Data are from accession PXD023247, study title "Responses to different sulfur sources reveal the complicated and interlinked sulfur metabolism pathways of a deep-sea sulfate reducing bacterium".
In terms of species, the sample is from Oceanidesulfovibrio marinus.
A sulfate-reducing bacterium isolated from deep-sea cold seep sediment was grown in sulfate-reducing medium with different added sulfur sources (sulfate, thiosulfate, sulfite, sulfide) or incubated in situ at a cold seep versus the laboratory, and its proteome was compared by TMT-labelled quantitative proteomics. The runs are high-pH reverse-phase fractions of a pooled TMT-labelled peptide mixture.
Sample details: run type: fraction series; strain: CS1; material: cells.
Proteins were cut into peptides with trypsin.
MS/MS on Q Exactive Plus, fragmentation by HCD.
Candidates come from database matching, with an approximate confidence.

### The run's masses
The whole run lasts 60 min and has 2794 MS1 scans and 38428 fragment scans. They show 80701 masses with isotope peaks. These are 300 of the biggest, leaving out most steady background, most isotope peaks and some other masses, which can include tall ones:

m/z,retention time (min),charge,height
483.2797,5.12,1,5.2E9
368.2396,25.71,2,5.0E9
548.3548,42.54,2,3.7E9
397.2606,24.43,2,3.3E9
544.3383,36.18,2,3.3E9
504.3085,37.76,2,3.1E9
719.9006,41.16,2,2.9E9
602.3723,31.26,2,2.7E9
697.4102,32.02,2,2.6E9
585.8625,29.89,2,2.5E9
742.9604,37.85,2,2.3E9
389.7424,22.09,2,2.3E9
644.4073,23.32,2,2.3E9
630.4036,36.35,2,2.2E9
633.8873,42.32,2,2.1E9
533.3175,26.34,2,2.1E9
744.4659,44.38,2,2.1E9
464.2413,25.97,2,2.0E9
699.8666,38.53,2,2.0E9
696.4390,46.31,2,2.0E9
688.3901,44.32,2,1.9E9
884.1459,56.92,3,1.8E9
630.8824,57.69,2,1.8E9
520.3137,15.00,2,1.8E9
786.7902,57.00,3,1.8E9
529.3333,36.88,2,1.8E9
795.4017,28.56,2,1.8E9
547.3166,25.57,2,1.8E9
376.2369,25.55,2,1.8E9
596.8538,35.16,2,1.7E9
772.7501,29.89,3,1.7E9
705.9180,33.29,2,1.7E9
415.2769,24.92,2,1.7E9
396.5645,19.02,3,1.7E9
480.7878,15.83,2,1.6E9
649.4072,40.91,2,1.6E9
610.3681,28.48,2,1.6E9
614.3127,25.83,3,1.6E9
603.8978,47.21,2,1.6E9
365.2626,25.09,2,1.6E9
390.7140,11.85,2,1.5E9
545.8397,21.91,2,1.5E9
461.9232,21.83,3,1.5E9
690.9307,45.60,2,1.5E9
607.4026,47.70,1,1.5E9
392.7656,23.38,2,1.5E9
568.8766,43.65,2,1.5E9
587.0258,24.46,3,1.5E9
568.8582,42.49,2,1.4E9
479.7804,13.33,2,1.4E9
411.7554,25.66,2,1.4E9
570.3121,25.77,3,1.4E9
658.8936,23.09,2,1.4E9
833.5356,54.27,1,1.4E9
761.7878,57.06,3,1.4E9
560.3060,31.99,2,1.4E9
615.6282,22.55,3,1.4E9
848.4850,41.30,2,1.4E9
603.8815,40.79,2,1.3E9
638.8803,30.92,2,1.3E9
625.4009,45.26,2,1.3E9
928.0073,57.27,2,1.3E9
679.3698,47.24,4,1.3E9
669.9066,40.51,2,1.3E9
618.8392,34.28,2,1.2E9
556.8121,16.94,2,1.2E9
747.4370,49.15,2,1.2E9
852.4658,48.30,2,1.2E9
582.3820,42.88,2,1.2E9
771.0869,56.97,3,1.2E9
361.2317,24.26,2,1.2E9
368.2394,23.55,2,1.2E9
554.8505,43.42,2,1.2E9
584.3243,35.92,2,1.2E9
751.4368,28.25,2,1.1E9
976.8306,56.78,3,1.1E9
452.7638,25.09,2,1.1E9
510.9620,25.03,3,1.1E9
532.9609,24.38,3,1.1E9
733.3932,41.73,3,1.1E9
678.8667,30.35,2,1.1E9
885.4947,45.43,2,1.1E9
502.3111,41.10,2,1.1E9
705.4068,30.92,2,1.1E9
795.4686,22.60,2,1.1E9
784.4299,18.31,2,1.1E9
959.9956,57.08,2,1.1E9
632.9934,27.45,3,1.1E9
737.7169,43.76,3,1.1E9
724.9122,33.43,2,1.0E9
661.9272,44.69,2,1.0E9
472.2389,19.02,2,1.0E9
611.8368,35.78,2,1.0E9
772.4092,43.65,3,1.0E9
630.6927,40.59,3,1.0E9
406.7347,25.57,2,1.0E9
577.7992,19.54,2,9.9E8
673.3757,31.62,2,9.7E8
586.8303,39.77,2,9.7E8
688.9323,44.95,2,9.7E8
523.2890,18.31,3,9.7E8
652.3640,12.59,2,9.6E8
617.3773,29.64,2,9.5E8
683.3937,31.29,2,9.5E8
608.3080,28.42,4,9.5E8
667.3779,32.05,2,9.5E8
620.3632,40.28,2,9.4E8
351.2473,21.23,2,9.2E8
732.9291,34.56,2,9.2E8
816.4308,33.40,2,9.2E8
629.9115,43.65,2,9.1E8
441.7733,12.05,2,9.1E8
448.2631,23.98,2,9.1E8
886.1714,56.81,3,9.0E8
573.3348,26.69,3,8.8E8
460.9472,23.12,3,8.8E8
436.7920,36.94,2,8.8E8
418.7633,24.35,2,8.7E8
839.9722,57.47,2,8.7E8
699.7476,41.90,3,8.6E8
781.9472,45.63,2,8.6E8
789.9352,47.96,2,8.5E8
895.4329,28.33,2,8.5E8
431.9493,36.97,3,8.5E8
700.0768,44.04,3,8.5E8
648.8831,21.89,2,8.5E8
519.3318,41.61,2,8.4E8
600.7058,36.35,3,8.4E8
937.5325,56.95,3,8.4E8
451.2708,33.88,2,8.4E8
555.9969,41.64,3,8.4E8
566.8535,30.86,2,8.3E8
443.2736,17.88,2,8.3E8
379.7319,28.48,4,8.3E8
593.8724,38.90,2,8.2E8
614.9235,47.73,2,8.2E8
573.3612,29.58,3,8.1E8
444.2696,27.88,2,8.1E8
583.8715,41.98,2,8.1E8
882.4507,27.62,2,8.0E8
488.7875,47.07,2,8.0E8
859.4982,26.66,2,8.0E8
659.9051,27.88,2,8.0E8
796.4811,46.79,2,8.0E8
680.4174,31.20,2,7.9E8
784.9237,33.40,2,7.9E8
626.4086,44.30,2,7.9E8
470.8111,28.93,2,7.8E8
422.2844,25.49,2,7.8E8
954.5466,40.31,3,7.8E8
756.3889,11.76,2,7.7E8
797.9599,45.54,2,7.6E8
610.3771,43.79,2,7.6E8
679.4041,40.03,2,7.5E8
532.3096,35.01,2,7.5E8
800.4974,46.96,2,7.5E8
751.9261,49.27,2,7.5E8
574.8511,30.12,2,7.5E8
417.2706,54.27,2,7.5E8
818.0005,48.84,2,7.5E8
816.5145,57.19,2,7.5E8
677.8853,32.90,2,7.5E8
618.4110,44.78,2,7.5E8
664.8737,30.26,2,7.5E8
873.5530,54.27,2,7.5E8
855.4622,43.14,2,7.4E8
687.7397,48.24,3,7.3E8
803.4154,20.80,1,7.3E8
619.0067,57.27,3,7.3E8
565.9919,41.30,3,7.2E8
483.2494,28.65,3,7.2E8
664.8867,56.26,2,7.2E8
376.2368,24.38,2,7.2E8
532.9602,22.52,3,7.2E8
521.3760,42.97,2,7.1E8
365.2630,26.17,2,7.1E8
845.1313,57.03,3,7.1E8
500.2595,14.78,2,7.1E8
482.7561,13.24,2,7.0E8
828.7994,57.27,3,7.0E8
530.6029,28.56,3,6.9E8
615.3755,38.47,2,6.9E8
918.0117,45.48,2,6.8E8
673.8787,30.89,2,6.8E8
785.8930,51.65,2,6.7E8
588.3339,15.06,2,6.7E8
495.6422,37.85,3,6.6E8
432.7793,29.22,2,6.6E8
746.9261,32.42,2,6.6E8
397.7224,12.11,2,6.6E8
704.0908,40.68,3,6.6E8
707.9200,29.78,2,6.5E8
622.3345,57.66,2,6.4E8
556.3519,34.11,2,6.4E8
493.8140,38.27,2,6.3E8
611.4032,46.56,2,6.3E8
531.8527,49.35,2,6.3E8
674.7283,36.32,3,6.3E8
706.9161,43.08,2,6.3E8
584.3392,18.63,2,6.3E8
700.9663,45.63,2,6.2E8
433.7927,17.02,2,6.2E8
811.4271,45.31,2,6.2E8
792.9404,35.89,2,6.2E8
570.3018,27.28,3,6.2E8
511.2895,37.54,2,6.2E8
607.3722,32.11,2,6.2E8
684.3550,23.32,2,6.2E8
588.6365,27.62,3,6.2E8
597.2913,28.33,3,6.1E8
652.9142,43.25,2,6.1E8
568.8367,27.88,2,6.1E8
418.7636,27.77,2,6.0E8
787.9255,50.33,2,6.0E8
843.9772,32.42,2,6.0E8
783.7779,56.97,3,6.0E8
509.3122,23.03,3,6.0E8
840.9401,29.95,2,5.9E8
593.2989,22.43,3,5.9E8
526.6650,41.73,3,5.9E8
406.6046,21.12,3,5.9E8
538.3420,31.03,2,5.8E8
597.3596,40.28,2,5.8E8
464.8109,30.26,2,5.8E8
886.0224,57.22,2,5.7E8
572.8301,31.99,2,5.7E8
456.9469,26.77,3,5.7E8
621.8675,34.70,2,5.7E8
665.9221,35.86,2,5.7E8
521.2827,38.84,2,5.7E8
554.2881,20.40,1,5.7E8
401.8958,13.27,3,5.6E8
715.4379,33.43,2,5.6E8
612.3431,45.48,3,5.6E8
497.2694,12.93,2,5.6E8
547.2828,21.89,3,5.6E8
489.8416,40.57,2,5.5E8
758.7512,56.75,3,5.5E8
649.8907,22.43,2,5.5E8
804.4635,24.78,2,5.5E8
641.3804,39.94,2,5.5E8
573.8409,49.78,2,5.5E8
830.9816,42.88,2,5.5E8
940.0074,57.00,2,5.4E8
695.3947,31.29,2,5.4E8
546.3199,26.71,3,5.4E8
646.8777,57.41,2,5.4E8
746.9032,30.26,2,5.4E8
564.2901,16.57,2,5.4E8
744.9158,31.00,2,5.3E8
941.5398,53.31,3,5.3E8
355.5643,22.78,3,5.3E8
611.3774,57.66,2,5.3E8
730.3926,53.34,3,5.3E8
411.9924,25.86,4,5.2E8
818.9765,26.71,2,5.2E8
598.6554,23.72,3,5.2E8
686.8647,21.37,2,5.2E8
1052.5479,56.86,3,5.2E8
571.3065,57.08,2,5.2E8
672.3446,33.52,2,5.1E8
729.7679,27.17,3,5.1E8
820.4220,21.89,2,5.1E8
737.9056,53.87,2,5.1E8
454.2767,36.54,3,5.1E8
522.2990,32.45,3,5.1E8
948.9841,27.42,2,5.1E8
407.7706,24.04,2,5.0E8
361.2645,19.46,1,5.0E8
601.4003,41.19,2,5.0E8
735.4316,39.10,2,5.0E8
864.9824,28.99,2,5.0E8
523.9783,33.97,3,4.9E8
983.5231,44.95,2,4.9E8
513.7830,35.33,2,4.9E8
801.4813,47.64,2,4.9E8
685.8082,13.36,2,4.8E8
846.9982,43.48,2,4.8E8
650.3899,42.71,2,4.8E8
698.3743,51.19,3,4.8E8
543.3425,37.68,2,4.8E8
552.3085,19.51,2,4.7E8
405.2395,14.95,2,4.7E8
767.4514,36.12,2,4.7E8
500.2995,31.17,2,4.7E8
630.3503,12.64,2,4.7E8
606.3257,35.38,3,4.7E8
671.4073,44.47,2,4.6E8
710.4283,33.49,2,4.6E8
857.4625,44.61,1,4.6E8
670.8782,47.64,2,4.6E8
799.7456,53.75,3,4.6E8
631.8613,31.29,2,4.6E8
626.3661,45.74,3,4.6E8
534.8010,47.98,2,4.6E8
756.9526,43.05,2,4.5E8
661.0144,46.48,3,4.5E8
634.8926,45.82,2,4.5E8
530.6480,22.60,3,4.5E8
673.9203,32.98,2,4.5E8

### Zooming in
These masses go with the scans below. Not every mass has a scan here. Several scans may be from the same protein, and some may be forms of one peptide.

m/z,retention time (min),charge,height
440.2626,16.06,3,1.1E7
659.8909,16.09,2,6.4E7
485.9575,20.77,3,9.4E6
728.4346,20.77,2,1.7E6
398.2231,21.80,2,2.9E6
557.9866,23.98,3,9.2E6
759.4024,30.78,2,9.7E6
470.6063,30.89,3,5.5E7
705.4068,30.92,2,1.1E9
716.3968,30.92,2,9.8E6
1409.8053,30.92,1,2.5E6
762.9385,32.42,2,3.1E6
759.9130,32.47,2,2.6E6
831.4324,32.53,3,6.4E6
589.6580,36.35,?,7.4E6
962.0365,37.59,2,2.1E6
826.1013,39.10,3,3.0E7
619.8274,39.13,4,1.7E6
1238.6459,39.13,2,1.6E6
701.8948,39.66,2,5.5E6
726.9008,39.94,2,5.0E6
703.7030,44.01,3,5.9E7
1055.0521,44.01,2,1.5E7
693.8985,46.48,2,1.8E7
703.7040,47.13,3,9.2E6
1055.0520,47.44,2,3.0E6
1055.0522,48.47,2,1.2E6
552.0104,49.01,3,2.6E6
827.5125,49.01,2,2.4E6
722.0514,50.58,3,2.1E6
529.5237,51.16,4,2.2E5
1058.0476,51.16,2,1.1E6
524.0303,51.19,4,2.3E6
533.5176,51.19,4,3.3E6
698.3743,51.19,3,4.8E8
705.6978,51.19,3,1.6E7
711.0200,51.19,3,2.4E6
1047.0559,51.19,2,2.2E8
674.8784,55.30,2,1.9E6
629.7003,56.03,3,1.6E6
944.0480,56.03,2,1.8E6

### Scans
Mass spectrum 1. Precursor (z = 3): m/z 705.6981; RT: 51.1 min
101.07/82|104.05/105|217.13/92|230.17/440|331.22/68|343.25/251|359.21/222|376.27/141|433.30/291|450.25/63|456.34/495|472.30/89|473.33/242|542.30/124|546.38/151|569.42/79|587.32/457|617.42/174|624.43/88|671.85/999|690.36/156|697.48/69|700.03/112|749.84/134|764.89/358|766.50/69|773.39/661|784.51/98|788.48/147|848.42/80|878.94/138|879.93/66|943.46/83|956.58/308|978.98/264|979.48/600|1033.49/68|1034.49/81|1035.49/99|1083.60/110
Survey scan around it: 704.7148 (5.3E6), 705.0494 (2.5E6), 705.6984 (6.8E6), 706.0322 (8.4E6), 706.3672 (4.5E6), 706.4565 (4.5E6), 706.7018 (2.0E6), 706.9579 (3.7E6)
Rank 1: [+229.1629]-EIDADMQPFAEALGK[+229.1629] with a sodium ion in place of a proton (+21.982 Da); the site is not settled, probability 90%
Source protein: Uncharacterized protein (DQK91_02315, A0A6P1ZLU3)
Peak labels: y1 376.27, y2 433.30, y3 546.38, y4 617.42, y8 1083.60, y8^2 542.30, y10^2 671.85, y12^2 764.89, y14^2 878.94, b1 359.21, b2 472.30, b3 587.32, b5 773.39, a1 331.22, prec-17^3 700.03, immonium Q 101.07, immonium M 104.05, cleaved tag 230.17

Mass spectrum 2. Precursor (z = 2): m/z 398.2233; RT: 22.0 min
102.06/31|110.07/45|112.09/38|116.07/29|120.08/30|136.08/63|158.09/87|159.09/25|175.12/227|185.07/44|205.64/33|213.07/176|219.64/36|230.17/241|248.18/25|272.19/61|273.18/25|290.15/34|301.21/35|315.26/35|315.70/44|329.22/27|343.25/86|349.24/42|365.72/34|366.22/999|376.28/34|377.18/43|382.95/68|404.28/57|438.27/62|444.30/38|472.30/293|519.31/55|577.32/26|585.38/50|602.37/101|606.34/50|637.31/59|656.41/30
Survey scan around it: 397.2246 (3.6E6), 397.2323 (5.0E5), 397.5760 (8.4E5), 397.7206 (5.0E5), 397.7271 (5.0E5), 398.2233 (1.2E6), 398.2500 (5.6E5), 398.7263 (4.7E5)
Rank 1: unknown

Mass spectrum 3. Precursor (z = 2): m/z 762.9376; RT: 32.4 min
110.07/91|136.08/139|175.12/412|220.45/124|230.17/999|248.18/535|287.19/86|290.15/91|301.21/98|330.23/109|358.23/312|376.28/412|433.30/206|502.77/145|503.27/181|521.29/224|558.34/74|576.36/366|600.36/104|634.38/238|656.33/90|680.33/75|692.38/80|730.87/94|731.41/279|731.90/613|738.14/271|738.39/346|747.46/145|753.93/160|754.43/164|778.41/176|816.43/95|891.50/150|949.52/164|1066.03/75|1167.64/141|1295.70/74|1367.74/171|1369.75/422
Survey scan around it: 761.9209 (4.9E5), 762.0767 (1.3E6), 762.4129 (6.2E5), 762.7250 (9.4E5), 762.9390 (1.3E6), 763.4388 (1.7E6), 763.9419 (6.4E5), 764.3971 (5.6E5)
Rank 1: [+229.1629]-QTVEEYIGK[+229.1629], probability 99%
Source protein: Uncharacterized protein (DQK91_02315, A0A6P1ZLU3)
Peak labels: y1 376.28, y2 433.30, y8 1167.64, b1 358.23, b3 558.34, b5 816.43, y6-18 949.52, a1 330.23, prec-18^2 753.93, immonium Y 136.08, cleaved tag 230.17, prec-18^2 isotope 754.43

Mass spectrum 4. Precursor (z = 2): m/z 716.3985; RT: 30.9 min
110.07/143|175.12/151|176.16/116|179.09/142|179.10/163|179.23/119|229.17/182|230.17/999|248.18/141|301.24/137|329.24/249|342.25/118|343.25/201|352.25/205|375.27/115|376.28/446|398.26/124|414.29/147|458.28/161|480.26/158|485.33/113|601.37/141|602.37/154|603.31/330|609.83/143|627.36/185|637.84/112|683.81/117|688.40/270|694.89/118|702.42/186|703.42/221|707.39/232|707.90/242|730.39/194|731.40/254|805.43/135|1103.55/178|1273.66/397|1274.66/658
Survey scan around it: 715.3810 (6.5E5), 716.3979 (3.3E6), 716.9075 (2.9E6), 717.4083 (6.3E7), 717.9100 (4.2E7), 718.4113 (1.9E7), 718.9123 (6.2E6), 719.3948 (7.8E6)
Rank 1: no confident match

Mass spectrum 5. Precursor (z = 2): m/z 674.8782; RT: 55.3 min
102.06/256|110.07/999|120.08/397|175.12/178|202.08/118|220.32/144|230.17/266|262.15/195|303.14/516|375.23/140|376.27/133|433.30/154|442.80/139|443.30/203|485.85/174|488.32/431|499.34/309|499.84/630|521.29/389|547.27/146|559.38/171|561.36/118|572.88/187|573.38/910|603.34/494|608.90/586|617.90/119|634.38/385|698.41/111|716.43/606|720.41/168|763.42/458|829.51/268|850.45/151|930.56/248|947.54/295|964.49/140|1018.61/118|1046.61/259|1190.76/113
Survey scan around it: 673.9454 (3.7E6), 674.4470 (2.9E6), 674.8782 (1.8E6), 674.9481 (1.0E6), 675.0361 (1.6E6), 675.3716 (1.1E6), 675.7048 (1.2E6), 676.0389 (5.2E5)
Rank 1: [+229.1629]-LDYVLGGVHF, probability 35%
Source protein: Histidinol-phosphatase (DQK91_00845, A0A6P1ZL30), if the peptide is right
Peak labels: y2 303.14, b4 720.41, b7 947.54, b8 1046.61, b3-18 603.34, a8 1018.61, immonium H 110.07, immonium F 120.08, cleaved tag 230.17

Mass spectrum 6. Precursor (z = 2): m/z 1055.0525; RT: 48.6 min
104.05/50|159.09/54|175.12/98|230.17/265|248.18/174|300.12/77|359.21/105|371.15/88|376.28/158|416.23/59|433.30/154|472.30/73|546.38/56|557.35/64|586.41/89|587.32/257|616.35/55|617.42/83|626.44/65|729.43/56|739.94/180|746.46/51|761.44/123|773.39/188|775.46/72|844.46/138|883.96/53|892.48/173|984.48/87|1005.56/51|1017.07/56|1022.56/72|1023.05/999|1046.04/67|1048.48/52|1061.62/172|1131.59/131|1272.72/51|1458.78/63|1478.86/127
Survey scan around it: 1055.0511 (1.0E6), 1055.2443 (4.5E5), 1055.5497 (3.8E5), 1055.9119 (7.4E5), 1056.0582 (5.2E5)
Compared with scan 1, the neutral mass is about 5.98 Da lighter. Recurring here: that scan's b1, b2, b3, b5, y1, y2, y3 and y4.
Rank 1: [+229.1629]-EIDADM[+15.9949]QPFAEALGK[+229.1629], probability 99%
Source protein: Uncharacterized protein (DQK91_02315, A0A6P1ZLU3)
Peak labels: y1 376.28, y2 433.30, y3 546.38, y4 617.42, y5 746.46, y8 1061.62, b1 359.21, b2 472.30, b3 587.32, b5 773.39, b7 1048.48, y5-17 729.43, y10-64 1272.72, y12-64 1458.78, b7-64 984.48, prec-64^2 1023.05, prec-18^2 1046.04, immonium M 104.05, cleaved tag 230.17

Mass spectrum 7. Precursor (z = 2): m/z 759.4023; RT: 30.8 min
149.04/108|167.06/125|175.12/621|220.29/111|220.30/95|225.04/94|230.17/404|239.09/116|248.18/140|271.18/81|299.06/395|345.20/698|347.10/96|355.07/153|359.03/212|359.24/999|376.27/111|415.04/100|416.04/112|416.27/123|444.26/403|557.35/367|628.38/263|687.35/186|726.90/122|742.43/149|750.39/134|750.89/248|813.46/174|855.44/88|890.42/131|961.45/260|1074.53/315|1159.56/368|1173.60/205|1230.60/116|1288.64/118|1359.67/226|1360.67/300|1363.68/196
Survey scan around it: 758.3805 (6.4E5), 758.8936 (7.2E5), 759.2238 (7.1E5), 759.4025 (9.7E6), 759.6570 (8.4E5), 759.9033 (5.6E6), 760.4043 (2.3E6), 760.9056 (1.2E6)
Rank 1: [+229.1629]-DVLANAC[+57.0215]ADAIR, probability 99%
Source protein: EAL domain-containing protein (DQK91_00735, A0A6P1ZMG8)
Peak labels: y1 175.12, y3 359.24, y8 890.42, y9 961.45, y10 1074.53, y11 1173.60, b1 345.20, b2 444.26, b3 557.35, b4 628.38, b5 742.43, b6 813.46, b9 1159.56, b10 1230.60, y2-17 271.18, a2 416.27, prec-18^2 750.39, prec-17^2 750.89, internal-C[+57.0215]AD 347.10, cleaved tag 230.17

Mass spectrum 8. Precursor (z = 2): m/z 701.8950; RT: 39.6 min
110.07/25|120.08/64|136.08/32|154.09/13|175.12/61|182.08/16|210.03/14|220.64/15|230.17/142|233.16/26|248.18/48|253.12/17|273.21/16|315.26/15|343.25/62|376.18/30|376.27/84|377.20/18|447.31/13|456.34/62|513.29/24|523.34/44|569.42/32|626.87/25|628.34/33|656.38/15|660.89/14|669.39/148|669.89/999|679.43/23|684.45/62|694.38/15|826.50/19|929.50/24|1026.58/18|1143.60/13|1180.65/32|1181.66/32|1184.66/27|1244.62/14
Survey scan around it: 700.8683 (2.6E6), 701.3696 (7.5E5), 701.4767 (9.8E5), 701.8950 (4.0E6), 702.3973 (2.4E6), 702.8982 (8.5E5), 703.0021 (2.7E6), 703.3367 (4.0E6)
Rank 1: [+229.1629]-M[+15.9949]AEFGVFK[+229.1629], probability 90%
Source protein: Histidinol-phosphatase (DQK91_00845, A0A6P1ZL30)
Peak labels: y1 376.27, y2 523.34, y4 679.43, y5 826.50, y7 1026.58, b1 377.20, b3-64 513.29, prec-64^2 669.89, immonium F 120.08, cleaved tag 230.17

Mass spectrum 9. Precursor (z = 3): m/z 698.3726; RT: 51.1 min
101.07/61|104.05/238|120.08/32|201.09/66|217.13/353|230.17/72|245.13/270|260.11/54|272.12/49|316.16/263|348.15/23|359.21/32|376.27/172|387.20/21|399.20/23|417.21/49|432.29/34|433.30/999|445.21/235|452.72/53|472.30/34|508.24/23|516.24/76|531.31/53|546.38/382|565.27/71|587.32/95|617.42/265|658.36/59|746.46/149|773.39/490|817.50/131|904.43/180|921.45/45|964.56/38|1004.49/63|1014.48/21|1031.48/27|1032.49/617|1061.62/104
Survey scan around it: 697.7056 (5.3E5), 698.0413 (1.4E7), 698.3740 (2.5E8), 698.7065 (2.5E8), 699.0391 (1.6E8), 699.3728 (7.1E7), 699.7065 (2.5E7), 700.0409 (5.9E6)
Compared with scan 6, this peptide measures about 15.99 Da lighter. The peaks in common include that scan's b3, b5, y1, y2, y3, y4, y5 and y8. Shifted by that mass: scan 6's b7 to 1032.49.
Rank 1: [+229.1629]-EIDADMQPFAEALGK[+229.1629], probability 99%
Source protein: Uncharacterized protein (DQK91_02315, A0A6P1ZLU3)
Peak labels: y1 376.27, y2 433.30, y3 546.38, y4 617.42, y5 746.46, y6 817.50, y7 964.56, y8 1061.62, y8^2 531.31, b1 359.21, b2 472.30, b3 587.32, b4 658.36, b5 773.39, b6 904.43, b7 1032.49, b7-18 1014.48, a7 1004.49, internal-AE 201.09, internal-PF-28 217.13, internal-PF 245.13, internal-MQ 260.11, internal-AEA 272.12, internal-PFA 316.16, internal-FAE 348.15, internal-PFAE 445.21, internal-PFAEA 516.24, immonium Q 101.07, immonium M 104.05, immonium F 120.08, cleaved tag 230.17

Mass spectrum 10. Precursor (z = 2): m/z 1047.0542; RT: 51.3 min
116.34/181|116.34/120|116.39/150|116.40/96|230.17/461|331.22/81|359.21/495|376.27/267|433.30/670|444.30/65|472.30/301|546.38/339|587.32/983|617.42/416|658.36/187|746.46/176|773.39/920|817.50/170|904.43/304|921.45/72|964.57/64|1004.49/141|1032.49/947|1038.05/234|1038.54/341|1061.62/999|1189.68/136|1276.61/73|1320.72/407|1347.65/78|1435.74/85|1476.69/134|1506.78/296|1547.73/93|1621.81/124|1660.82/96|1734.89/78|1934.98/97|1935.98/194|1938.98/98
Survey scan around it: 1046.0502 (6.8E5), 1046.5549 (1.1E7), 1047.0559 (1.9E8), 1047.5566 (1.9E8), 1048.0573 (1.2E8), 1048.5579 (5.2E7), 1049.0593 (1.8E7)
The same neutral mass as scan 9, in a different charge state and at about the same time. Recurring here: scan 9's y1, y2, y3, y4, y5, y6, y7 and y8.
Rank 1: [+229.1629]-EIDADMQPFAEALGK[+229.1629], probability 99%
Source protein: Uncharacterized protein (DQK91_02315, A0A6P1ZLU3)
Peak labels: y1 376.27, y2 433.30, y3 546.38, y4 617.42, y5 746.46, y6 817.50, y7 964.57, y8 1061.62, y9 1189.68, y10 1320.72, y11 1435.74, y12 1506.78, y13 1621.81, y14 1734.89, b1 359.21, b2 472.30, b3 587.32, b4 658.36, b5 773.39, b6 904.43, b7 1032.49, b9 1276.61, b10 1347.65, b11 1476.69, b12 1547.73, b13 1660.82, a1 331.22, a2 444.30, a7 1004.49, prec-18^2 1038.05, prec-17^2 1038.54, cleaved tag 230.17

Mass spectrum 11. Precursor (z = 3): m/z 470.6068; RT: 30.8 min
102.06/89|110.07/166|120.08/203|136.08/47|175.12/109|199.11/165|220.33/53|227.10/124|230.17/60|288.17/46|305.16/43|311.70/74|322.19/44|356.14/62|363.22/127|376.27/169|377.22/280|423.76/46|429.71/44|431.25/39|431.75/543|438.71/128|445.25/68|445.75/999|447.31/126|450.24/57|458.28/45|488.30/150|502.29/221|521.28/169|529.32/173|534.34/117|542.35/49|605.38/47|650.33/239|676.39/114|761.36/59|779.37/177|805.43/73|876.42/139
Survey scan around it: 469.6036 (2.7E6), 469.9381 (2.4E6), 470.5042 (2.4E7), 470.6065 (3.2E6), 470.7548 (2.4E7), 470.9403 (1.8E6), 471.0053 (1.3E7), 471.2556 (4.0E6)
Rank 1: [+229.1629]-VEAFEASAK[+229.1629], probability 99%
Source protein: Uncharacterized protein (DQK91_02315, A0A6P1ZLU3)
Peak labels: y1 376.27, y2 447.31, y3 534.34, y4 605.38, b2 458.28, b3 529.32, b4 676.39, b5 805.43, immonium E 102.06, immonium F 120.08, cleaved tag 230.17

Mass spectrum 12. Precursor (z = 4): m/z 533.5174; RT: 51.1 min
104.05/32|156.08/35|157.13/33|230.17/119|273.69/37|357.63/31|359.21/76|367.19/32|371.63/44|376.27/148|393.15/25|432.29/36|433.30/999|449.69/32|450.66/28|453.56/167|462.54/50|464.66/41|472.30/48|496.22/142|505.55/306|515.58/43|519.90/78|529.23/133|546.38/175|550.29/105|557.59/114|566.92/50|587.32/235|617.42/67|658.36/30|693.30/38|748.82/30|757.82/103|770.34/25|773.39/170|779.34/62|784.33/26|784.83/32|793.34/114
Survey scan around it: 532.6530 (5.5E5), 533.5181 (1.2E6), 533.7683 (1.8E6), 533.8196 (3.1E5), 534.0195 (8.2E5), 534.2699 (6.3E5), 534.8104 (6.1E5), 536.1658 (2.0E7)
Relative to scan 9, the neutral mass is about 37.94 Da heavier. The peaks in common include that scan's b2, b3, b4, b5, y1, y2, y3 and y4. Shifted by that mass, divided by the ion's charge: scan 9's y8^2 to 550.29.
Rank 1: [+229.1629]-EIDADMQPFAEALGK[+229.1629] with a calcium ion in place of two protons (+37.947 Da); the site is not settled, probability 90%
Source protein: Uncharacterized protein (DQK91_02315, A0A6P1ZLU3)
Peak labels: y1 376.27, y2 433.30, y3 546.38, y3^2 273.69, y4 617.42, y8^2 550.29, b1 359.21, b2 472.30, b3 587.32, b4 658.36, b5 773.39, immonium M 104.05, cleaved tag 230.17

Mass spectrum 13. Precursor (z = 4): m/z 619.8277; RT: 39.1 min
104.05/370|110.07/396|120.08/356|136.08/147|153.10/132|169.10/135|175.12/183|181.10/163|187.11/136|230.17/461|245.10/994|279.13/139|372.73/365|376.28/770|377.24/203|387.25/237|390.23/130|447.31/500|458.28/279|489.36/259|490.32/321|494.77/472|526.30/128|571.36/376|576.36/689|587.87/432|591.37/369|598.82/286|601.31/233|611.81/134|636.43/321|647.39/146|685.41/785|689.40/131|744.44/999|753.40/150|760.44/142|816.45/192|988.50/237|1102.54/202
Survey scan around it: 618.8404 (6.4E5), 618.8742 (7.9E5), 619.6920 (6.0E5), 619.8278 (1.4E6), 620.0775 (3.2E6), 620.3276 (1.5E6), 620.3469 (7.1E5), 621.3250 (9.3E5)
Rank 1: [+229.1629]-EVLNMGDNVSVTPM[+15.9949]PAEAK[+229.1629], probability 99%
Source protein: Uncharacterized protein (DQK91_02315, A0A6P1ZLU3)
Peak labels: y1 376.28, y2 447.31, y3 576.36, y4 647.39, y5 744.44, y5^2 372.73, y7^2 494.77, b2 458.28, b3 571.36, b4 685.41, b5 816.45, b7 988.50, b8 1102.54, internal-PA 169.10, internal-VS 187.11, internal-PM[+15.9949] 245.10, immonium M 104.05, cleaved tag 230.17

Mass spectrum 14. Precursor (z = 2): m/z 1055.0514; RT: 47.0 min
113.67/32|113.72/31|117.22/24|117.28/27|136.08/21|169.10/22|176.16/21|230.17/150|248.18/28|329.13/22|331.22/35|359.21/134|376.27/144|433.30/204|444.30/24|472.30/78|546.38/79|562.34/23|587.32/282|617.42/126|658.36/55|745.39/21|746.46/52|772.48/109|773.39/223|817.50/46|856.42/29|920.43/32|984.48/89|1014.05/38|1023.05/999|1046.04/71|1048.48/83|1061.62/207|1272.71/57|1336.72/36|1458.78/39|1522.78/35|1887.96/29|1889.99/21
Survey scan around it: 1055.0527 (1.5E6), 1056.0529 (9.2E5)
The same precursor as scan 6, but 2 min earlier. The peaks in common include scan 6's b5, b7, y1, y2, y3, y4, y5 and y8.
Rank 1: [+229.1629]-EIDADM[+15.9949]QPFAEALGK[+229.1629], probability 99%
Source protein: Uncharacterized protein (DQK91_02315, A0A6P1ZLU3)
Peak labels: y1 376.27, y2 433.30, y3 546.38, y4 617.42, y5 746.46, y6 817.50, y8 1061.62, y10 1336.72, y12 1522.78, b1 359.21, b2 472.30, b3 587.32, b4 658.36, b5 773.39, b6 920.43, b7 1048.48, y10-64 1272.71, y12-64 1458.78, b6-64 856.42, b7-64 984.48, a1 331.22, a2 444.30, a5 745.39, prec-64^2 1023.05, prec-18^2 1046.04, cleaved tag 230.17

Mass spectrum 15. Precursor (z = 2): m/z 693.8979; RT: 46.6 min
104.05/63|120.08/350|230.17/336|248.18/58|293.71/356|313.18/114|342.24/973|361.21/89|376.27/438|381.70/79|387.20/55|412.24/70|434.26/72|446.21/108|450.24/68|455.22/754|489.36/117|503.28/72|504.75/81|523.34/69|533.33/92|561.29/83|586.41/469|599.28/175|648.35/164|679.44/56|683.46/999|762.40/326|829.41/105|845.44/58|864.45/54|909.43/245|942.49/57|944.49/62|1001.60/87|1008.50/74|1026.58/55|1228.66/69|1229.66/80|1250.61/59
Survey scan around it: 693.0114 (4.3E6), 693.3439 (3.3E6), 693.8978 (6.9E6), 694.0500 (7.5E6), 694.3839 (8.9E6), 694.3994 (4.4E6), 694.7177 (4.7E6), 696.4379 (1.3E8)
Against scan 8, the neutral mass is about 15.99 Da lighter. Shared peaks include scan 8's y1, y2, y4 and y7. Moved by the same mass: that scan's b1 to 361.21.
Rank 1: [+229.1629]-MAEFGVFK[+229.1629], probability 99%
Source protein: Histidinol-phosphatase (DQK91_00845, A0A6P1ZL30)
Peak labels: y1 376.27, y2 523.34, y4 679.44, y7 1026.58, b1 361.21, b3 561.29, b6 864.45, immonium M 104.05, immonium F 120.08, cleaved tag 230.17
Probably mixed in: [+229.1629]-GFVDNM[+15.9949]VAGGGFPPIK[+229.1629], 3+, precursor 694.05. Ions: b2 434.26, y2 489.36, b3 533.33, y3 586.41, b4 648.35, y4 683.46, b5 762.40, b6 909.43, y8 1001.60, b7 1008.50, b11 1250.61

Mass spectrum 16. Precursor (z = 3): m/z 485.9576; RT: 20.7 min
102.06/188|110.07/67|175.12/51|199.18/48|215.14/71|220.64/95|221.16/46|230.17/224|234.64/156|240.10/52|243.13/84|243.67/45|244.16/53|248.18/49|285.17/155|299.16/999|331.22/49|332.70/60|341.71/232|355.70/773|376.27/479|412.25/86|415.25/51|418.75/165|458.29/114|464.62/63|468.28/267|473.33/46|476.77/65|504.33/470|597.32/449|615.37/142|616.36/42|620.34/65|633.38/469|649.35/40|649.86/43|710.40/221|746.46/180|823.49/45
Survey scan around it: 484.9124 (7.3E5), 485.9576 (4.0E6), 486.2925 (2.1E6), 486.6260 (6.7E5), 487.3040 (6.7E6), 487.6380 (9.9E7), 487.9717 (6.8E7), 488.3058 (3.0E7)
Rank 1: [+229.1629]-THELLEQK[+229.1629], probability 99%
Source protein: EAL domain-containing protein (DQK91_00735, A0A6P1ZMG8)
Peak labels: y1 376.27, y2 504.33, y3 633.38, y4 746.46, b1 331.22, b2 468.28, b2^2 234.64, b3 597.32, b3^2 299.16, b4 710.40, b4^2 355.70, b5 823.49, b5^2 412.25, b6^2 476.77, y2-17^2 244.16, y3-18 615.37, internal-EL-28 215.14, internal-EL 243.13, immonium E 102.06, immonium H 110.07, cleaved tag 230.17

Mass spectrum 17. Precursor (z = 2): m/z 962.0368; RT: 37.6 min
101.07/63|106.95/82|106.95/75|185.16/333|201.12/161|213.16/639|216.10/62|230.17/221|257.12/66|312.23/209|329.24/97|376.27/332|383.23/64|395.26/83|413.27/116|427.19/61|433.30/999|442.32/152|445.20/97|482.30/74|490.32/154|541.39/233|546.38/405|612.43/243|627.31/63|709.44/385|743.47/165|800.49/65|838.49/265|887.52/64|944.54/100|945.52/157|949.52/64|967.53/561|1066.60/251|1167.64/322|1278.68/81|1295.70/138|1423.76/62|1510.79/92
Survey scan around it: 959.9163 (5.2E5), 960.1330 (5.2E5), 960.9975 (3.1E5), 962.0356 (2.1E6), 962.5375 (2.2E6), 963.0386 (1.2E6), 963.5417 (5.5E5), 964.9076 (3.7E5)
Relative to scan 3, this peptide measures about 398.20 Da heavier. The peaks in common include that scan's y1, y2 and y8.
Rank 1: VIVTSQQTVEEYIGK[+229.1629], probability 99%
Source protein: Uncharacterized protein (DQK91_02315, A0A6P1ZLU3)
Peak labels: y1 376.27, y2 433.30, y3 546.38, y4 709.44, y5 838.49, y6 967.53, y7 1066.60, y8 1167.64, y9 1295.70, y10 1423.76, y11 1510.79, b2 213.16, b3 312.23, b4 413.27, y6-18 949.52, y9-17 1278.68, b4-18 395.26, b5-18 482.30, a2 185.16, internal-VT 201.12, internal-SQ 216.10, internal-QQ 257.12, internal-TSQQ 445.20, immonium Q 101.07, cleaved tag 230.17

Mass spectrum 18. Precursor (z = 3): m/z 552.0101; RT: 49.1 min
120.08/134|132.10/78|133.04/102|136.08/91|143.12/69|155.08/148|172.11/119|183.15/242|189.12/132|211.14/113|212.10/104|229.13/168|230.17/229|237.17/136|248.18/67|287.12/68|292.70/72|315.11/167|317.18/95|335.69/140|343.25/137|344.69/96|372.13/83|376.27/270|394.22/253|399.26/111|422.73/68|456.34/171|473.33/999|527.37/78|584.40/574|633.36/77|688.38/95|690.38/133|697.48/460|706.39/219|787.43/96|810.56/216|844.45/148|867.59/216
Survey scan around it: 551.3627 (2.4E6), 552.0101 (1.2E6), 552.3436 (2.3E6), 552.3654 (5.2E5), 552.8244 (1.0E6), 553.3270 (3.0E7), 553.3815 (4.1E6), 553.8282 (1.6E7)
Rank 1: [+229.1629]-LIQILGPGC[+57.0215]PK[+229.1629], probability 99%
Source protein: Thioredoxin family protein (DQK91_12135, A0A6P1ZIC9)
Peak labels: y1 376.27, y2 473.33, y2^2 237.17, y3 633.36, y3^2 317.18, y4 690.38, y5 787.43, y5^2 394.22, y6 844.45, y6^2 422.73, b1 343.25, b2 456.34, b3 584.40, b4 697.48, b5 810.56, b6 867.59, internal-GP 155.08, internal-GPG 212.10, internal-PGC[+57.0215] 315.11, internal-GPGC[+57.0215] 372.13, immonium C(cam) 133.04, cleaved tag 230.17

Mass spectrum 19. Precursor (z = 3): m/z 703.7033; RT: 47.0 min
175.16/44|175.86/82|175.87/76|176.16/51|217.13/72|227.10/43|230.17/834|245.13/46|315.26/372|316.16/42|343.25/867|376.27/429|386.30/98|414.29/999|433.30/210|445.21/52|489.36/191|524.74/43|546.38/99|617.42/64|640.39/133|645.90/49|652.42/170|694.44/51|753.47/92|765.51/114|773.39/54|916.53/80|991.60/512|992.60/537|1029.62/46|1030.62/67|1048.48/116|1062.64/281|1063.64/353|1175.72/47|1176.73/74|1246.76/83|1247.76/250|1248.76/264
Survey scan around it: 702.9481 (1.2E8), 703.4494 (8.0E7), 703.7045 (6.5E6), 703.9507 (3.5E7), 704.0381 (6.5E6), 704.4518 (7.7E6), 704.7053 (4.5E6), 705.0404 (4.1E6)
The same neutral mass as scan 14, in a different charge state and at about the same time. Recurring here: that scan's b5, b7, y1, y2, y3 and y4.
Rank 1: [+229.1629]-EIDADM[+15.9949]QPFAEALGK[+229.1629], probability 90%
Source protein: Uncharacterized protein (DQK91_02315, A0A6P1ZLU3)
Peak labels: y1 376.27, y2 433.30, y3 546.38, y4 617.42, b5 773.39, b7 1048.48, cleaved tag 230.17
Probably mixed in: [+229.1629]-IAPELYLK[+229.1629], 2+, precursor 702.95. Ions: b2 414.29, y2 489.36, b4 640.39, y3 652.42, b5 753.47, y4 765.51, b6 916.53, y6 991.60, b7 1029.62, y7 1062.64

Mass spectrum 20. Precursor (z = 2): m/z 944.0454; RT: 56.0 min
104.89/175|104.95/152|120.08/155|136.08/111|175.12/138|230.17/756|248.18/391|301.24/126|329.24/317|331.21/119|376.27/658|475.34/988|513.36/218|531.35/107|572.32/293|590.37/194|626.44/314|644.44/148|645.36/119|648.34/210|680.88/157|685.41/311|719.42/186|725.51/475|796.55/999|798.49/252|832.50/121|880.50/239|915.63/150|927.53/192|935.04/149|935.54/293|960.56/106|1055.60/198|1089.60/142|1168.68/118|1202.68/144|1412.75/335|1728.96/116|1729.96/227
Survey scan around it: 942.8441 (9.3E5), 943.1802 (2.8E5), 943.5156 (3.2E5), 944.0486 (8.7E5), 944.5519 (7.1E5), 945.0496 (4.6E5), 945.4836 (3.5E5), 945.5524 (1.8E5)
Rank 1: [+229.1629]-VNELLEQIEN[+0.9840]VK[+229.1629], probability 99%
Source protein: Uncharacterized protein (DQK91_02315, A0A6P1ZLU3)
Peak labels: y1 376.27, y2 475.34, y3 590.37, y4 719.42, y5 832.50, y6 960.56, y7 1089.60, y8 1202.68, b1 329.24, b3 572.32, b4 685.41, b5 798.49, b6 927.53, b7 1055.60, b8 1168.68, b10 1412.75, a1 301.24, prec-18^2 935.04, prec-17^2 935.54, cleaved tag 230.17

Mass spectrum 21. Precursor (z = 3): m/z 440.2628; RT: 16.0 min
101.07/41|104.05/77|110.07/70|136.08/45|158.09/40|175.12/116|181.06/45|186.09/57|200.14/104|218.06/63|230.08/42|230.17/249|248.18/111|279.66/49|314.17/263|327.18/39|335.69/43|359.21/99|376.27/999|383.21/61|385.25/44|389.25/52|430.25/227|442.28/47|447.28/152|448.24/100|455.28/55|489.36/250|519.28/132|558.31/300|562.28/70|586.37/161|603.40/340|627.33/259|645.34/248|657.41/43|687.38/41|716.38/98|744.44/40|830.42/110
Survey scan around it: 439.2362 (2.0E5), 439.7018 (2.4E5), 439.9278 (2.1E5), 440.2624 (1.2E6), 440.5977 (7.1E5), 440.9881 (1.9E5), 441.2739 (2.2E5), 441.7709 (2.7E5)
Rank 1: [+229.1629]-EAQSANIK[+229.1629], probability 99%
Source protein: Uncharacterized protein (DQK91_02315, A0A6P1ZLU3)
Peak labels: y1 376.27, y2 489.36, y3 603.40, b1 359.21, b2 430.25, b3 558.31, b4 645.34, b5 716.38, b6 830.42, y3-17 586.37, y4-17 657.41, y5-17 744.44, b4-18 627.33, internal-AN-28 158.09, internal-AN 186.09, immonium Q 101.07, cleaved tag 230.17

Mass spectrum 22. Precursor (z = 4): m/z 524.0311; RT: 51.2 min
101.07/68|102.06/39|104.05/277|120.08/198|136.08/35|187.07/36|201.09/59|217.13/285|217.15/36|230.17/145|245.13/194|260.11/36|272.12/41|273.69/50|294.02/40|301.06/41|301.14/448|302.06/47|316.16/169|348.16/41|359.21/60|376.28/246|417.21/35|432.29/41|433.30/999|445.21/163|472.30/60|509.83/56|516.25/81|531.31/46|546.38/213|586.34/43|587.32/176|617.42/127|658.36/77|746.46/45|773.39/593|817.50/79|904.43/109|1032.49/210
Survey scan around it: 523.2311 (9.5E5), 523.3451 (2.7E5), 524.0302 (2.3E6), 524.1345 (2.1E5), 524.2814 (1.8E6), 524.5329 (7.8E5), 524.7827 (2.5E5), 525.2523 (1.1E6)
The same neutral mass as scan 9, at another charge and at about the same time. Shared peaks include that scan's b7, y1, y2, y3, y4, y5, y6 and y8^2.
Rank 1: [+229.1629]-EIDADMQPFAEALGK[+229.1629], probability 99%
Source protein: Uncharacterized protein (DQK91_02315, A0A6P1ZLU3)
Peak labels: y1 376.28, y2 433.30, y2^2 217.15, y3 546.38, y3^2 273.69, y4 617.42, y5 746.46, y6 817.50, y8^2 531.31, b1 359.21, b2 472.30, b3 587.32, b4 658.36, b5 773.39, b6 904.43, b7 1032.49, y9-18^2 586.34, internal-DA 187.07, internal-AE 201.09, internal-PF-28 217.13, internal-PF 245.13, internal-MQ 260.11, internal-AEA 272.12, internal-PFA 316.16, internal-FAE 348.16, internal-PFAE 445.21, internal-PFAEA 516.25, immonium Q 101.07, immonium E 102.06, immonium M 104.05, immonium F 120.08, cleaved tag 230.17

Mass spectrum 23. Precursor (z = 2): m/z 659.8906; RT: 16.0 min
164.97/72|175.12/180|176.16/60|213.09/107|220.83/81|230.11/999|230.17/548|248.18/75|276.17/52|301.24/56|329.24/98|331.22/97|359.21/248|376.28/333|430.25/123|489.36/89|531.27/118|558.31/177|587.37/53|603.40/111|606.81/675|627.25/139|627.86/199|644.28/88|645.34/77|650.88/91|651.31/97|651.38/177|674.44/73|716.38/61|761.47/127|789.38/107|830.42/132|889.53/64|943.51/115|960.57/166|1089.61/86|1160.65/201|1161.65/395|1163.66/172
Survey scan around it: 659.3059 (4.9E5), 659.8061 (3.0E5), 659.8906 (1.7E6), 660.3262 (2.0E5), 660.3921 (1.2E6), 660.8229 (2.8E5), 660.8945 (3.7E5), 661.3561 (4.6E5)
The same neutral mass as scan 21, in a different charge state and at about the same time. Shared peaks include that scan's b2, b3, b4, b5, b6, y1, y2 and y3.
Rank 1: [+229.1629]-EAQSANIK[+229.1629], probability 99%
Source protein: Uncharacterized protein (DQK91_02315, A0A6P1ZLU3)
Peak labels: y1 376.28, y2 489.36, y3 603.40, y4 674.44, y5 761.47, y6 889.53, y7 960.57, b1 359.21, b2 430.25, b3 558.31, b4 645.34, b5 716.38, b6 830.42, b7 943.51, a1 331.22, prec-18^2 650.88, prec-17^2 651.38, cleaved tag 230.17

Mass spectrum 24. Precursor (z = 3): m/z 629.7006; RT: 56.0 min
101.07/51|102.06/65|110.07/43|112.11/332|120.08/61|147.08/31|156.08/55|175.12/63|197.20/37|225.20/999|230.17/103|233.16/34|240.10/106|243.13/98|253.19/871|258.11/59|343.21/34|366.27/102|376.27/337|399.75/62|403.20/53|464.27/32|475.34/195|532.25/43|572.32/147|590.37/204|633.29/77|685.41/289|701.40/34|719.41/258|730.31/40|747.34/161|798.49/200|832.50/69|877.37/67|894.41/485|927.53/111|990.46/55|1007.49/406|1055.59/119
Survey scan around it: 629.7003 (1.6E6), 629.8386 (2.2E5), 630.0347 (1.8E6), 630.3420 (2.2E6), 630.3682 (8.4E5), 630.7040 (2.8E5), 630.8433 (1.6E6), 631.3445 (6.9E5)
Same neutral mass as scan 20, in a different charge state and at about the same time. Recurring here: that scan's b5, b6, b7, y1, y2, y3, y4 and y5.
Rank 1: [+229.1629]-VNELLEQIEN[+0.9840]VK[+229.1629], probability 99%
Source protein: Uncharacterized protein (DQK91_02315, A0A6P1ZLU3)
Peak labels: y1 376.27, y2 475.34, y3 590.37, y4 719.41, y5 832.50, b3 572.32, b4 685.41, b5 798.49, b6 927.53, b7 1055.59, y4-18 701.40, immonium Q 101.07, immonium E 102.06, cleaved tag 230.17

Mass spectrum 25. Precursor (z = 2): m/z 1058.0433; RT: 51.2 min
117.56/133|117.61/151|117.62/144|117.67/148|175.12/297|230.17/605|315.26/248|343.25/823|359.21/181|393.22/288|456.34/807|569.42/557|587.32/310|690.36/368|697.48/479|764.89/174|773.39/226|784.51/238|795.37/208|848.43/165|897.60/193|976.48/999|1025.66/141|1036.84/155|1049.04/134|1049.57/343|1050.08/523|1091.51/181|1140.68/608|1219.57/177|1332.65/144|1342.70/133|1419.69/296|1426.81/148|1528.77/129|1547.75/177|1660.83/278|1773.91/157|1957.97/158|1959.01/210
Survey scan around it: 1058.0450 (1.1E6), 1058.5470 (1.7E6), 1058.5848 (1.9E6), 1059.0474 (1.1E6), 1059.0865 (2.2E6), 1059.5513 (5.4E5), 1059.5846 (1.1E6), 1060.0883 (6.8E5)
Rank 1: no peptide assigned

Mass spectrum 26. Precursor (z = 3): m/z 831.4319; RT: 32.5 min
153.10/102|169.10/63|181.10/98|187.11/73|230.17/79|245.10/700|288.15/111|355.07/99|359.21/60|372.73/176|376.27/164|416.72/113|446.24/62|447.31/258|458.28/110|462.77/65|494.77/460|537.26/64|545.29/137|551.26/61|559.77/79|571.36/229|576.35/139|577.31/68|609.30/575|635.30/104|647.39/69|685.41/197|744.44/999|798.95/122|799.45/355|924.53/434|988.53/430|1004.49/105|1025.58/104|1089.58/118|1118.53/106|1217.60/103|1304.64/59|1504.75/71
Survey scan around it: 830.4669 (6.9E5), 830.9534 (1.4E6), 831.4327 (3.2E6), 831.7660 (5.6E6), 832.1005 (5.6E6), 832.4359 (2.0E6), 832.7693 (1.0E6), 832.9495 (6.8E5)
Against scan 13, this peptide measures about 15.99 Da heavier. The peaks in common include that scan's b4, y1, y2, y3, y4, y5, y5^2 and y7^2. Shifted by that mass: that scan's b7 to 1004.49, b8 to 1118.53.
Rank 1: [+229.1629]-EVLNM[+15.9949]GDNVSVTPM[+15.9949]PAEAK[+229.1629], probability 99%
Source protein: Uncharacterized protein (DQK91_02315, A0A6P1ZLU3)
Peak labels: y1 376.27, y2 447.31, y3 576.35, y4 647.39, y5 744.44, y5^2 372.73, y6^2 446.24, y7 988.53, y7^2 494.77, y8 1089.58, y8^2 545.29, b1 359.21, b2 458.28, b3 571.36, b4 685.41, b7 1004.49, b8 1118.53, b9 1217.60, b10 1304.64, b12 1504.75, y7-64 924.53, y7-64^2 462.77, y8-64 1025.58, internal-PA 169.10, internal-VS 187.11, internal-PM[+15.9949] 245.10, internal-SVT 288.15, cleaved tag 230.17

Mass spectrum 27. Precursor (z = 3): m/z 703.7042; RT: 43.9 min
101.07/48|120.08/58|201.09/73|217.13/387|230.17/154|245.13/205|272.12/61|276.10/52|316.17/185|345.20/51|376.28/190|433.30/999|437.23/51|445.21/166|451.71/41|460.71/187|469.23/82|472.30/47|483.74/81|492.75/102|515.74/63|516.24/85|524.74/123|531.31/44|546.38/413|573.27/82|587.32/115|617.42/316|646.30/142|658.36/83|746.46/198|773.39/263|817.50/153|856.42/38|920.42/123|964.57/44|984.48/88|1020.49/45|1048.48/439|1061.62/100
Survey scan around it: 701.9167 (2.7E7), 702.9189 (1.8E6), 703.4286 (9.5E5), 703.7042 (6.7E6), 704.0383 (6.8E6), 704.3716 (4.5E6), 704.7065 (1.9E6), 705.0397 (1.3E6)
The same neutral mass as scan 6, at another charge, but 5 min earlier. Recurring here: that scan's b5, b7, y1, y2, y3, y4, y5 and y8.
Rank 1: [+229.1629]-EIDADM[+15.9949]QPFAEALGK[+229.1629], probability 99%
Source protein: Uncharacterized protein (DQK91_02315, A0A6P1ZLU3)
Peak labels: y1 376.28, y2 433.30, y3 546.38, y4 617.42, y5 746.46, y6 817.50, y7 964.57, y8 1061.62, y8^2 531.31, b2 472.30, b3 587.32, b4 658.36, b5 773.39, b6 920.42, b7 1048.48, b6-64 856.42, b7-64 984.48, a7 1020.49, internal-AE 201.09, internal-PF-28 217.13, internal-PF 245.13, internal-AEA 272.12, internal-M[+15.9949]Q 276.10, internal-PFA 316.17, internal-PFAE 445.21, internal-PFAEA 516.24, immonium Q 101.07, immonium F 120.08, cleaved tag 230.17

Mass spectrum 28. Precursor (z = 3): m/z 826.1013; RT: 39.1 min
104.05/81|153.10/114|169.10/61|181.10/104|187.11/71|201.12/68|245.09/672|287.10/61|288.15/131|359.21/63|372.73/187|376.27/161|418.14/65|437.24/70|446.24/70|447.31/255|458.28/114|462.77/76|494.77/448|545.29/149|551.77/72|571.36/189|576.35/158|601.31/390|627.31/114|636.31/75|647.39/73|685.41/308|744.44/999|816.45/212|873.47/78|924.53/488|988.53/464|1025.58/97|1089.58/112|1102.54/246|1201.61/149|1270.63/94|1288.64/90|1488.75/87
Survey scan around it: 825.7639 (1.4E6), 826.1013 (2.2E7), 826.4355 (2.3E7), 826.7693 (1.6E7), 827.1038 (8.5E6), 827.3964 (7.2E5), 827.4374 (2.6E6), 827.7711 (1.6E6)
The same neutral mass as scan 13, at another charge and at about the same time. The peaks in common include scan 13's b8, y1, y2, y3, y4, y5, y5^2 and y7^2.
Rank 1: [+229.1629]-EVLNMGDNVSVTPM[+15.9949]PAEAK[+229.1629], probability 99%
Source protein: Uncharacterized protein (DQK91_02315, A0A6P1ZLU3)
Peak labels: y1 376.27, y2 447.31, y3 576.35, y4 647.39, y5 744.44, y5^2 372.73, y6^2 446.24, y7 988.53, y7^2 494.77, y8 1089.58, y8^2 545.29, b1 359.21, b2 458.28, b3 571.36, b4 685.41, b5 816.45, b6 873.47, b8 1102.54, b9 1201.61, b10 1288.64, b12 1488.75, y6-18^2 437.24, y7-64 924.53, y7-64^2 462.77, y8-64 1025.58, b10-18 1270.63, internal-PA 169.10, internal-VS 187.11, internal-VT 201.12, internal-PM[+15.9949] 245.09, internal-GDN 287.10, internal-SVT 288.15, internal-NMGD 418.14, immonium M 104.05

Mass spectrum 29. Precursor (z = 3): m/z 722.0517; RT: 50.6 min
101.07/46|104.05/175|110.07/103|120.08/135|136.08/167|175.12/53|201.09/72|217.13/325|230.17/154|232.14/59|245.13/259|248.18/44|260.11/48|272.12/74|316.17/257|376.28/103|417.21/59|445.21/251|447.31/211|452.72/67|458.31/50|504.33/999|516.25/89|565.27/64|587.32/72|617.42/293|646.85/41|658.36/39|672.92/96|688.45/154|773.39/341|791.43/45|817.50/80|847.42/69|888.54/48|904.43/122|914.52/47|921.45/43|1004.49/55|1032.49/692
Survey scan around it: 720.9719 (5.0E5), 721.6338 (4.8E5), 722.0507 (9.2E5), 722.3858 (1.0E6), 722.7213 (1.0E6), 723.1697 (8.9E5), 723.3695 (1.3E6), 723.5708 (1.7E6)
Compared with scan 9, this peptide measures about 71.04 Da heavier. Shared peaks include that scan's b3, b4, b5, b6 and b7. Moved by the same mass: that scan's y1 to 447.31 (y2 here), y2 to 504.33 (y3 here), y3 to 617.42 (y4 here), y4 to 688.45 (y5 here), y5 to 817.50 (y6 here).
Rank 1: [+229.1629]-EIDADMQPFAEALGK[+229.1629]A, probability 99%
Source protein: Uncharacterized protein (DQK91_02315, A0A6P1ZLU3)
Peak labels: y2 447.31, y3 504.33, y4 617.42, y5 688.45, y6 817.50, y7 888.54, b3 587.32, b4 658.36, b5 773.39, b6 904.43, b7 1032.49, a7 1004.49, internal-AE 201.09, internal-PF-28 217.13, internal-PF 245.13, internal-MQ 260.11, internal-AEA 272.12, internal-PFA 316.17, internal-PFAE 445.21, internal-PFAEA 516.25, immonium Q 101.07, immonium M 104.05, immonium F 120.08, cleaved tag 230.17

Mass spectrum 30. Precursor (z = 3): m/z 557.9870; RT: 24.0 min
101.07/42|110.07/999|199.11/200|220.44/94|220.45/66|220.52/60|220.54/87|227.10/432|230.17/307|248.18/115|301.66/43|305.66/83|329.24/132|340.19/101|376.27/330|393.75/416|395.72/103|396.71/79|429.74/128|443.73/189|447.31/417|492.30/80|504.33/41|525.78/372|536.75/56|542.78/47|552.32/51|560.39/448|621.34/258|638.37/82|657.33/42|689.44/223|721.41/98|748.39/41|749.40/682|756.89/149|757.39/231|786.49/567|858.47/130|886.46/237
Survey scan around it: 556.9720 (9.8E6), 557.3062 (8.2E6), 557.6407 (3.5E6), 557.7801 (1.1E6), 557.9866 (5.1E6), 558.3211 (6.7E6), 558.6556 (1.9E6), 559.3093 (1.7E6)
Rank 1: [+229.1629]-VYEQHPELAK[+229.1629], probability 99%
Source protein: Uncharacterized protein (DQK91_02315, A0A6P1ZLU3)
Peak labels: y1 376.27, y2 447.31, y3 560.39, y4 689.44, y5 786.49, y5^2 393.75, b1 329.24, b2 492.30, b3 621.34, b4 749.40, b5 886.46, b5^2 443.73, a4 721.41, a5 858.47, prec-17^3 552.32, internal-PE-28 199.11, internal-PE 227.10, internal-PEL 340.19, immonium Q 101.07, immonium H 110.07, cleaved tag 230.17

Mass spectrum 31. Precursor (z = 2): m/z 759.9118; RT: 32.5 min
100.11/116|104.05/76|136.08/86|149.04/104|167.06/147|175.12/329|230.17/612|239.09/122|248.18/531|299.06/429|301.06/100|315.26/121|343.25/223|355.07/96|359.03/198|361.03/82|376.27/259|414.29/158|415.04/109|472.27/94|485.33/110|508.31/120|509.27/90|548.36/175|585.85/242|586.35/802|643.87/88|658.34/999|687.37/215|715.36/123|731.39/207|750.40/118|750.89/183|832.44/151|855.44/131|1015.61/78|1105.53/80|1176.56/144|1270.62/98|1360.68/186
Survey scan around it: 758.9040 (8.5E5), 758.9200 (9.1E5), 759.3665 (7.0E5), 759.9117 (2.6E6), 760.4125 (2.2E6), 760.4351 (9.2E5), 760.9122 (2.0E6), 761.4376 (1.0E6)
Rank 1: [+229.1629]-LAAMTDNAVVER, probability 90%
Source protein: FadR family transcriptional regulator (E8L03_04115, A0ABX6NED0)
Peak labels: y1 175.12, y6 687.37, y10 1105.53, y11 1176.56, b1 343.25, b2 414.29, b3 485.33, b6 832.44, a1 315.26, immonium M 104.05, cleaved tag 230.17

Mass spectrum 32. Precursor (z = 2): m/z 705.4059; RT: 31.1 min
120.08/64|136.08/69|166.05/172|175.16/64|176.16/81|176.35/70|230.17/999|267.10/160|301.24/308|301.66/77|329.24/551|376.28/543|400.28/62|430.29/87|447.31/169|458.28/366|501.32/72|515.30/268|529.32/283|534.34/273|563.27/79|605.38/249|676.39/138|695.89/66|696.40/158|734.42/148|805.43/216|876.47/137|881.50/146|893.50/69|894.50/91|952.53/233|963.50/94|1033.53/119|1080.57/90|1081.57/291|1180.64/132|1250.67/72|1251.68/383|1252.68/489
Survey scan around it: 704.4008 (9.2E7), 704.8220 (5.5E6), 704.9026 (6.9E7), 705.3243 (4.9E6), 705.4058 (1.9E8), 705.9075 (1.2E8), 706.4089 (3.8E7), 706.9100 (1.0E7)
The same neutral mass as scan 11, in a different charge state and at about the same time. Shared peaks include that scan's b2, b3, b4, b5, y1, y2, y3 and y4.
Rank 1: [+229.1629]-VEAFEASAK[+229.1629], probability 99%
Source protein: Uncharacterized protein (DQK91_02315, A0A6P1ZLU3)
Peak labels: y1 376.28, y2 447.31, y3 534.34, y4 605.38, y5 734.42, y6 881.50, y7 952.53, y8 1081.57, b1 329.24, b2 458.28, b3 529.32, b4 676.39, b5 805.43, b6 876.47, b7 963.50, a1 301.24, a2 430.29, a3 501.32, prec-18^2 696.40, immonium F 120.08, cleaved tag 230.17

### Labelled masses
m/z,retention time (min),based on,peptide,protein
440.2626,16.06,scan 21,[+229.1629]-EAQSANIK[+229.1629],Uncharacterized protein (A0A6P1ZLU3)
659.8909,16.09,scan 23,[+229.1629]-EAQSANIK[+229.1629],Uncharacterized protein (A0A6P1ZLU3)
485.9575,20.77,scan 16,[+229.1629]-THELLEQK[+229.1629],EAL domain-containing protein (A0A6P1ZMG8)
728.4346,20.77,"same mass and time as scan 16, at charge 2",[+229.1629]-THELLEQK[+229.1629],EAL domain-containing protein (A0A6P1ZMG8)
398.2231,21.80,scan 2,unlabelled,-
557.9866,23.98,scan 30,[+229.1629]-VYEQHPELAK[+229.1629],Uncharacterized protein (A0A6P1ZLU3)
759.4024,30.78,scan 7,[+229.1629]-DVLANAC[+57.0215]ADAIR,EAL domain-containing protein (A0A6P1ZMG8)
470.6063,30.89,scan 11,[+229.1629]-VEAFEASAK[+229.1629],Uncharacterized protein (A0A6P1ZLU3)
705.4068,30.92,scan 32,[+229.1629]-VEAFEASAK[+229.1629],Uncharacterized protein (A0A6P1ZLU3)
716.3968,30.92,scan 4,unlabelled,-
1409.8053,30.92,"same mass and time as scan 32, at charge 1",[+229.1629]-VEAFEASAK[+229.1629],Uncharacterized protein (A0A6P1ZLU3)
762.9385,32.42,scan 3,[+229.1629]-QTVEEYIGK[+229.1629],Uncharacterized protein (A0A6P1ZLU3)
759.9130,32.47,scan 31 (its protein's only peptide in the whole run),[+229.1629]-LAAMTDNAVVER,FadR family transcriptional regulator (A0ABX6NED0) (rests on one peptide)
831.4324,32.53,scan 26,[+229.1629]-EVLNM[+15.9949]GDNVSVTPM[+15.9949]PAEAK[+229.1629],Uncharacterized protein (A0A6P1ZLU3)
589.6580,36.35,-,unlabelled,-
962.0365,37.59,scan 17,VIVTSQQTVEEYIGK[+229.1629],Uncharacterized protein (A0A6P1ZLU3)
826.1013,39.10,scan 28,[+229.1629]-EVLNMGDNVSVTPM[+15.9949]PAEAK[+229.1629],Uncharacterized protein (A0A6P1ZLU3)
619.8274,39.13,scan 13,[+229.1629]-EVLNMGDNVSVTPM[+15.9949]PAEAK[+229.1629],Uncharacterized protein (A0A6P1ZLU3)
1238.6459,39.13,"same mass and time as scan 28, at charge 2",[+229.1629]-EVLNMGDNVSVTPM[+15.9949]PAEAK[+229.1629],Uncharacterized protein (A0A6P1ZLU3)
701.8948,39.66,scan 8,[+229.1629]-M[+15.9949]AEFGVFK[+229.1629],Histidinol-phosphatase (A0A6P1ZL30)
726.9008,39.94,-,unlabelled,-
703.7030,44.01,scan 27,[+229.1629]-EIDADM[+15.9949]QPFAEALGK[+229.1629],Uncharacterized protein (A0A6P1ZLU3)
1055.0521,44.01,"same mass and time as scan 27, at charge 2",[+229.1629]-EIDADM[+15.9949]QPFAEALGK[+229.1629],Uncharacterized protein (A0A6P1ZLU3)
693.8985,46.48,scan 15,[+229.1629]-MAEFGVFK[+229.1629],Histidinol-phosphatase (A0A6P1ZL30)
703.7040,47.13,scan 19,[+229.1629]-EIDADM[+15.9949]QPFAEALGK[+229.1629],Uncharacterized protein (A0A6P1ZLU3)
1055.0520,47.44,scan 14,[+229.1629]-EIDADM[+15.9949]QPFAEALGK[+229.1629],Uncharacterized protein (A0A6P1ZLU3)
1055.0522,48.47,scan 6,[+229.1629]-EIDADM[+15.9949]QPFAEALGK[+229.1629],Uncharacterized protein (A0A6P1ZLU3)
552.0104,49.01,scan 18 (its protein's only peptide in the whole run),[+229.1629]-LIQILGPGC[+57.0215]PK[+229.1629],Thioredoxin family protein (A0A6P1ZIC9) (rests on one peptide)
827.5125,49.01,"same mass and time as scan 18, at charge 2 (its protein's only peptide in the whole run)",[+229.1629]-LIQILGPGC[+57.0215]PK[+229.1629],Thioredoxin family protein (A0A6P1ZIC9) (rests on one peptide)
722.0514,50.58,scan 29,[+229.1629]-EIDADMQPFAEALGK[+229.1629]A,Uncharacterized protein (A0A6P1ZLU3)
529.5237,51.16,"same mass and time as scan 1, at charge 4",[+229.1629]-EIDADMQPFAEALGK[+229.1629] with a sodium ion in place of a proton (+21.982 Da); the site is not settled,Uncharacterized protein (A0A6P1ZLU3)
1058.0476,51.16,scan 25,unlabelled,-
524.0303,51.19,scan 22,[+229.1629]-EIDADMQPFAEALGK[+229.1629],Uncharacterized protein (A0A6P1ZLU3)
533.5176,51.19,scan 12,"[+229.1629]-EIDADMQPFAEALGK[+229.1629] plus a calcium ion in place of two protons (+37.947 Da), site not determined",Uncharacterized protein (A0A6P1ZLU3)
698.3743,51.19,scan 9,[+229.1629]-EIDADMQPFAEALGK[+229.1629],Uncharacterized protein (A0A6P1ZLU3)
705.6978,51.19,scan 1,"[+229.1629]-EIDADMQPFAEALGK[+229.1629] and a sodium ion in place of a proton (+21.982 Da), position not fixed by the fragments",Uncharacterized protein (A0A6P1ZLU3)
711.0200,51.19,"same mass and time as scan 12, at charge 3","[+229.1629]-EIDADMQPFAEALGK[+229.1629], carrying a calcium ion in place of two protons (+37.947 Da) at an undetermined site",Uncharacterized protein (A0A6P1ZLU3)
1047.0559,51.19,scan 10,[+229.1629]-EIDADMQPFAEALGK[+229.1629],Uncharacterized protein (A0A6P1ZLU3)
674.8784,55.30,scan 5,[+229.1629]-LDYVLGGVHF (only a guess),"Histidinol-phosphatase (A0A6P1ZL30), if the peptide is right"
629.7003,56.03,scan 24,[+229.1629]-VNELLEQIEN[+0.9840]VK[+229.1629],Uncharacterized protein (A0A6P1ZLU3)
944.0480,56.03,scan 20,[+229.1629]-VNELLEQIEN[+0.9840]VK[+229.1629],Uncharacterized protein (A0A6P1ZLU3)

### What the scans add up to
- Scans 1, 3, 6, 9, 10, 11, 12, 13, 14, 17, 19, 20, 21, 22, 23, 24, 26, 27, 28, 29, 30 and 32: 9 peptides of Uncharacterized protein (DQK91_02315, A0A6P1ZLU3). These scans cover residues 23-30, 40-55, 57-66, 71-89, 141-149 and 155-181 of its 227 residues.
- Scans 7 and 16: 2 peptides of EAL domain-containing protein (DQK91_00735, A0A6P1ZMG8). These scans cover residues 421-428 and 831-842 of its 1028 residues.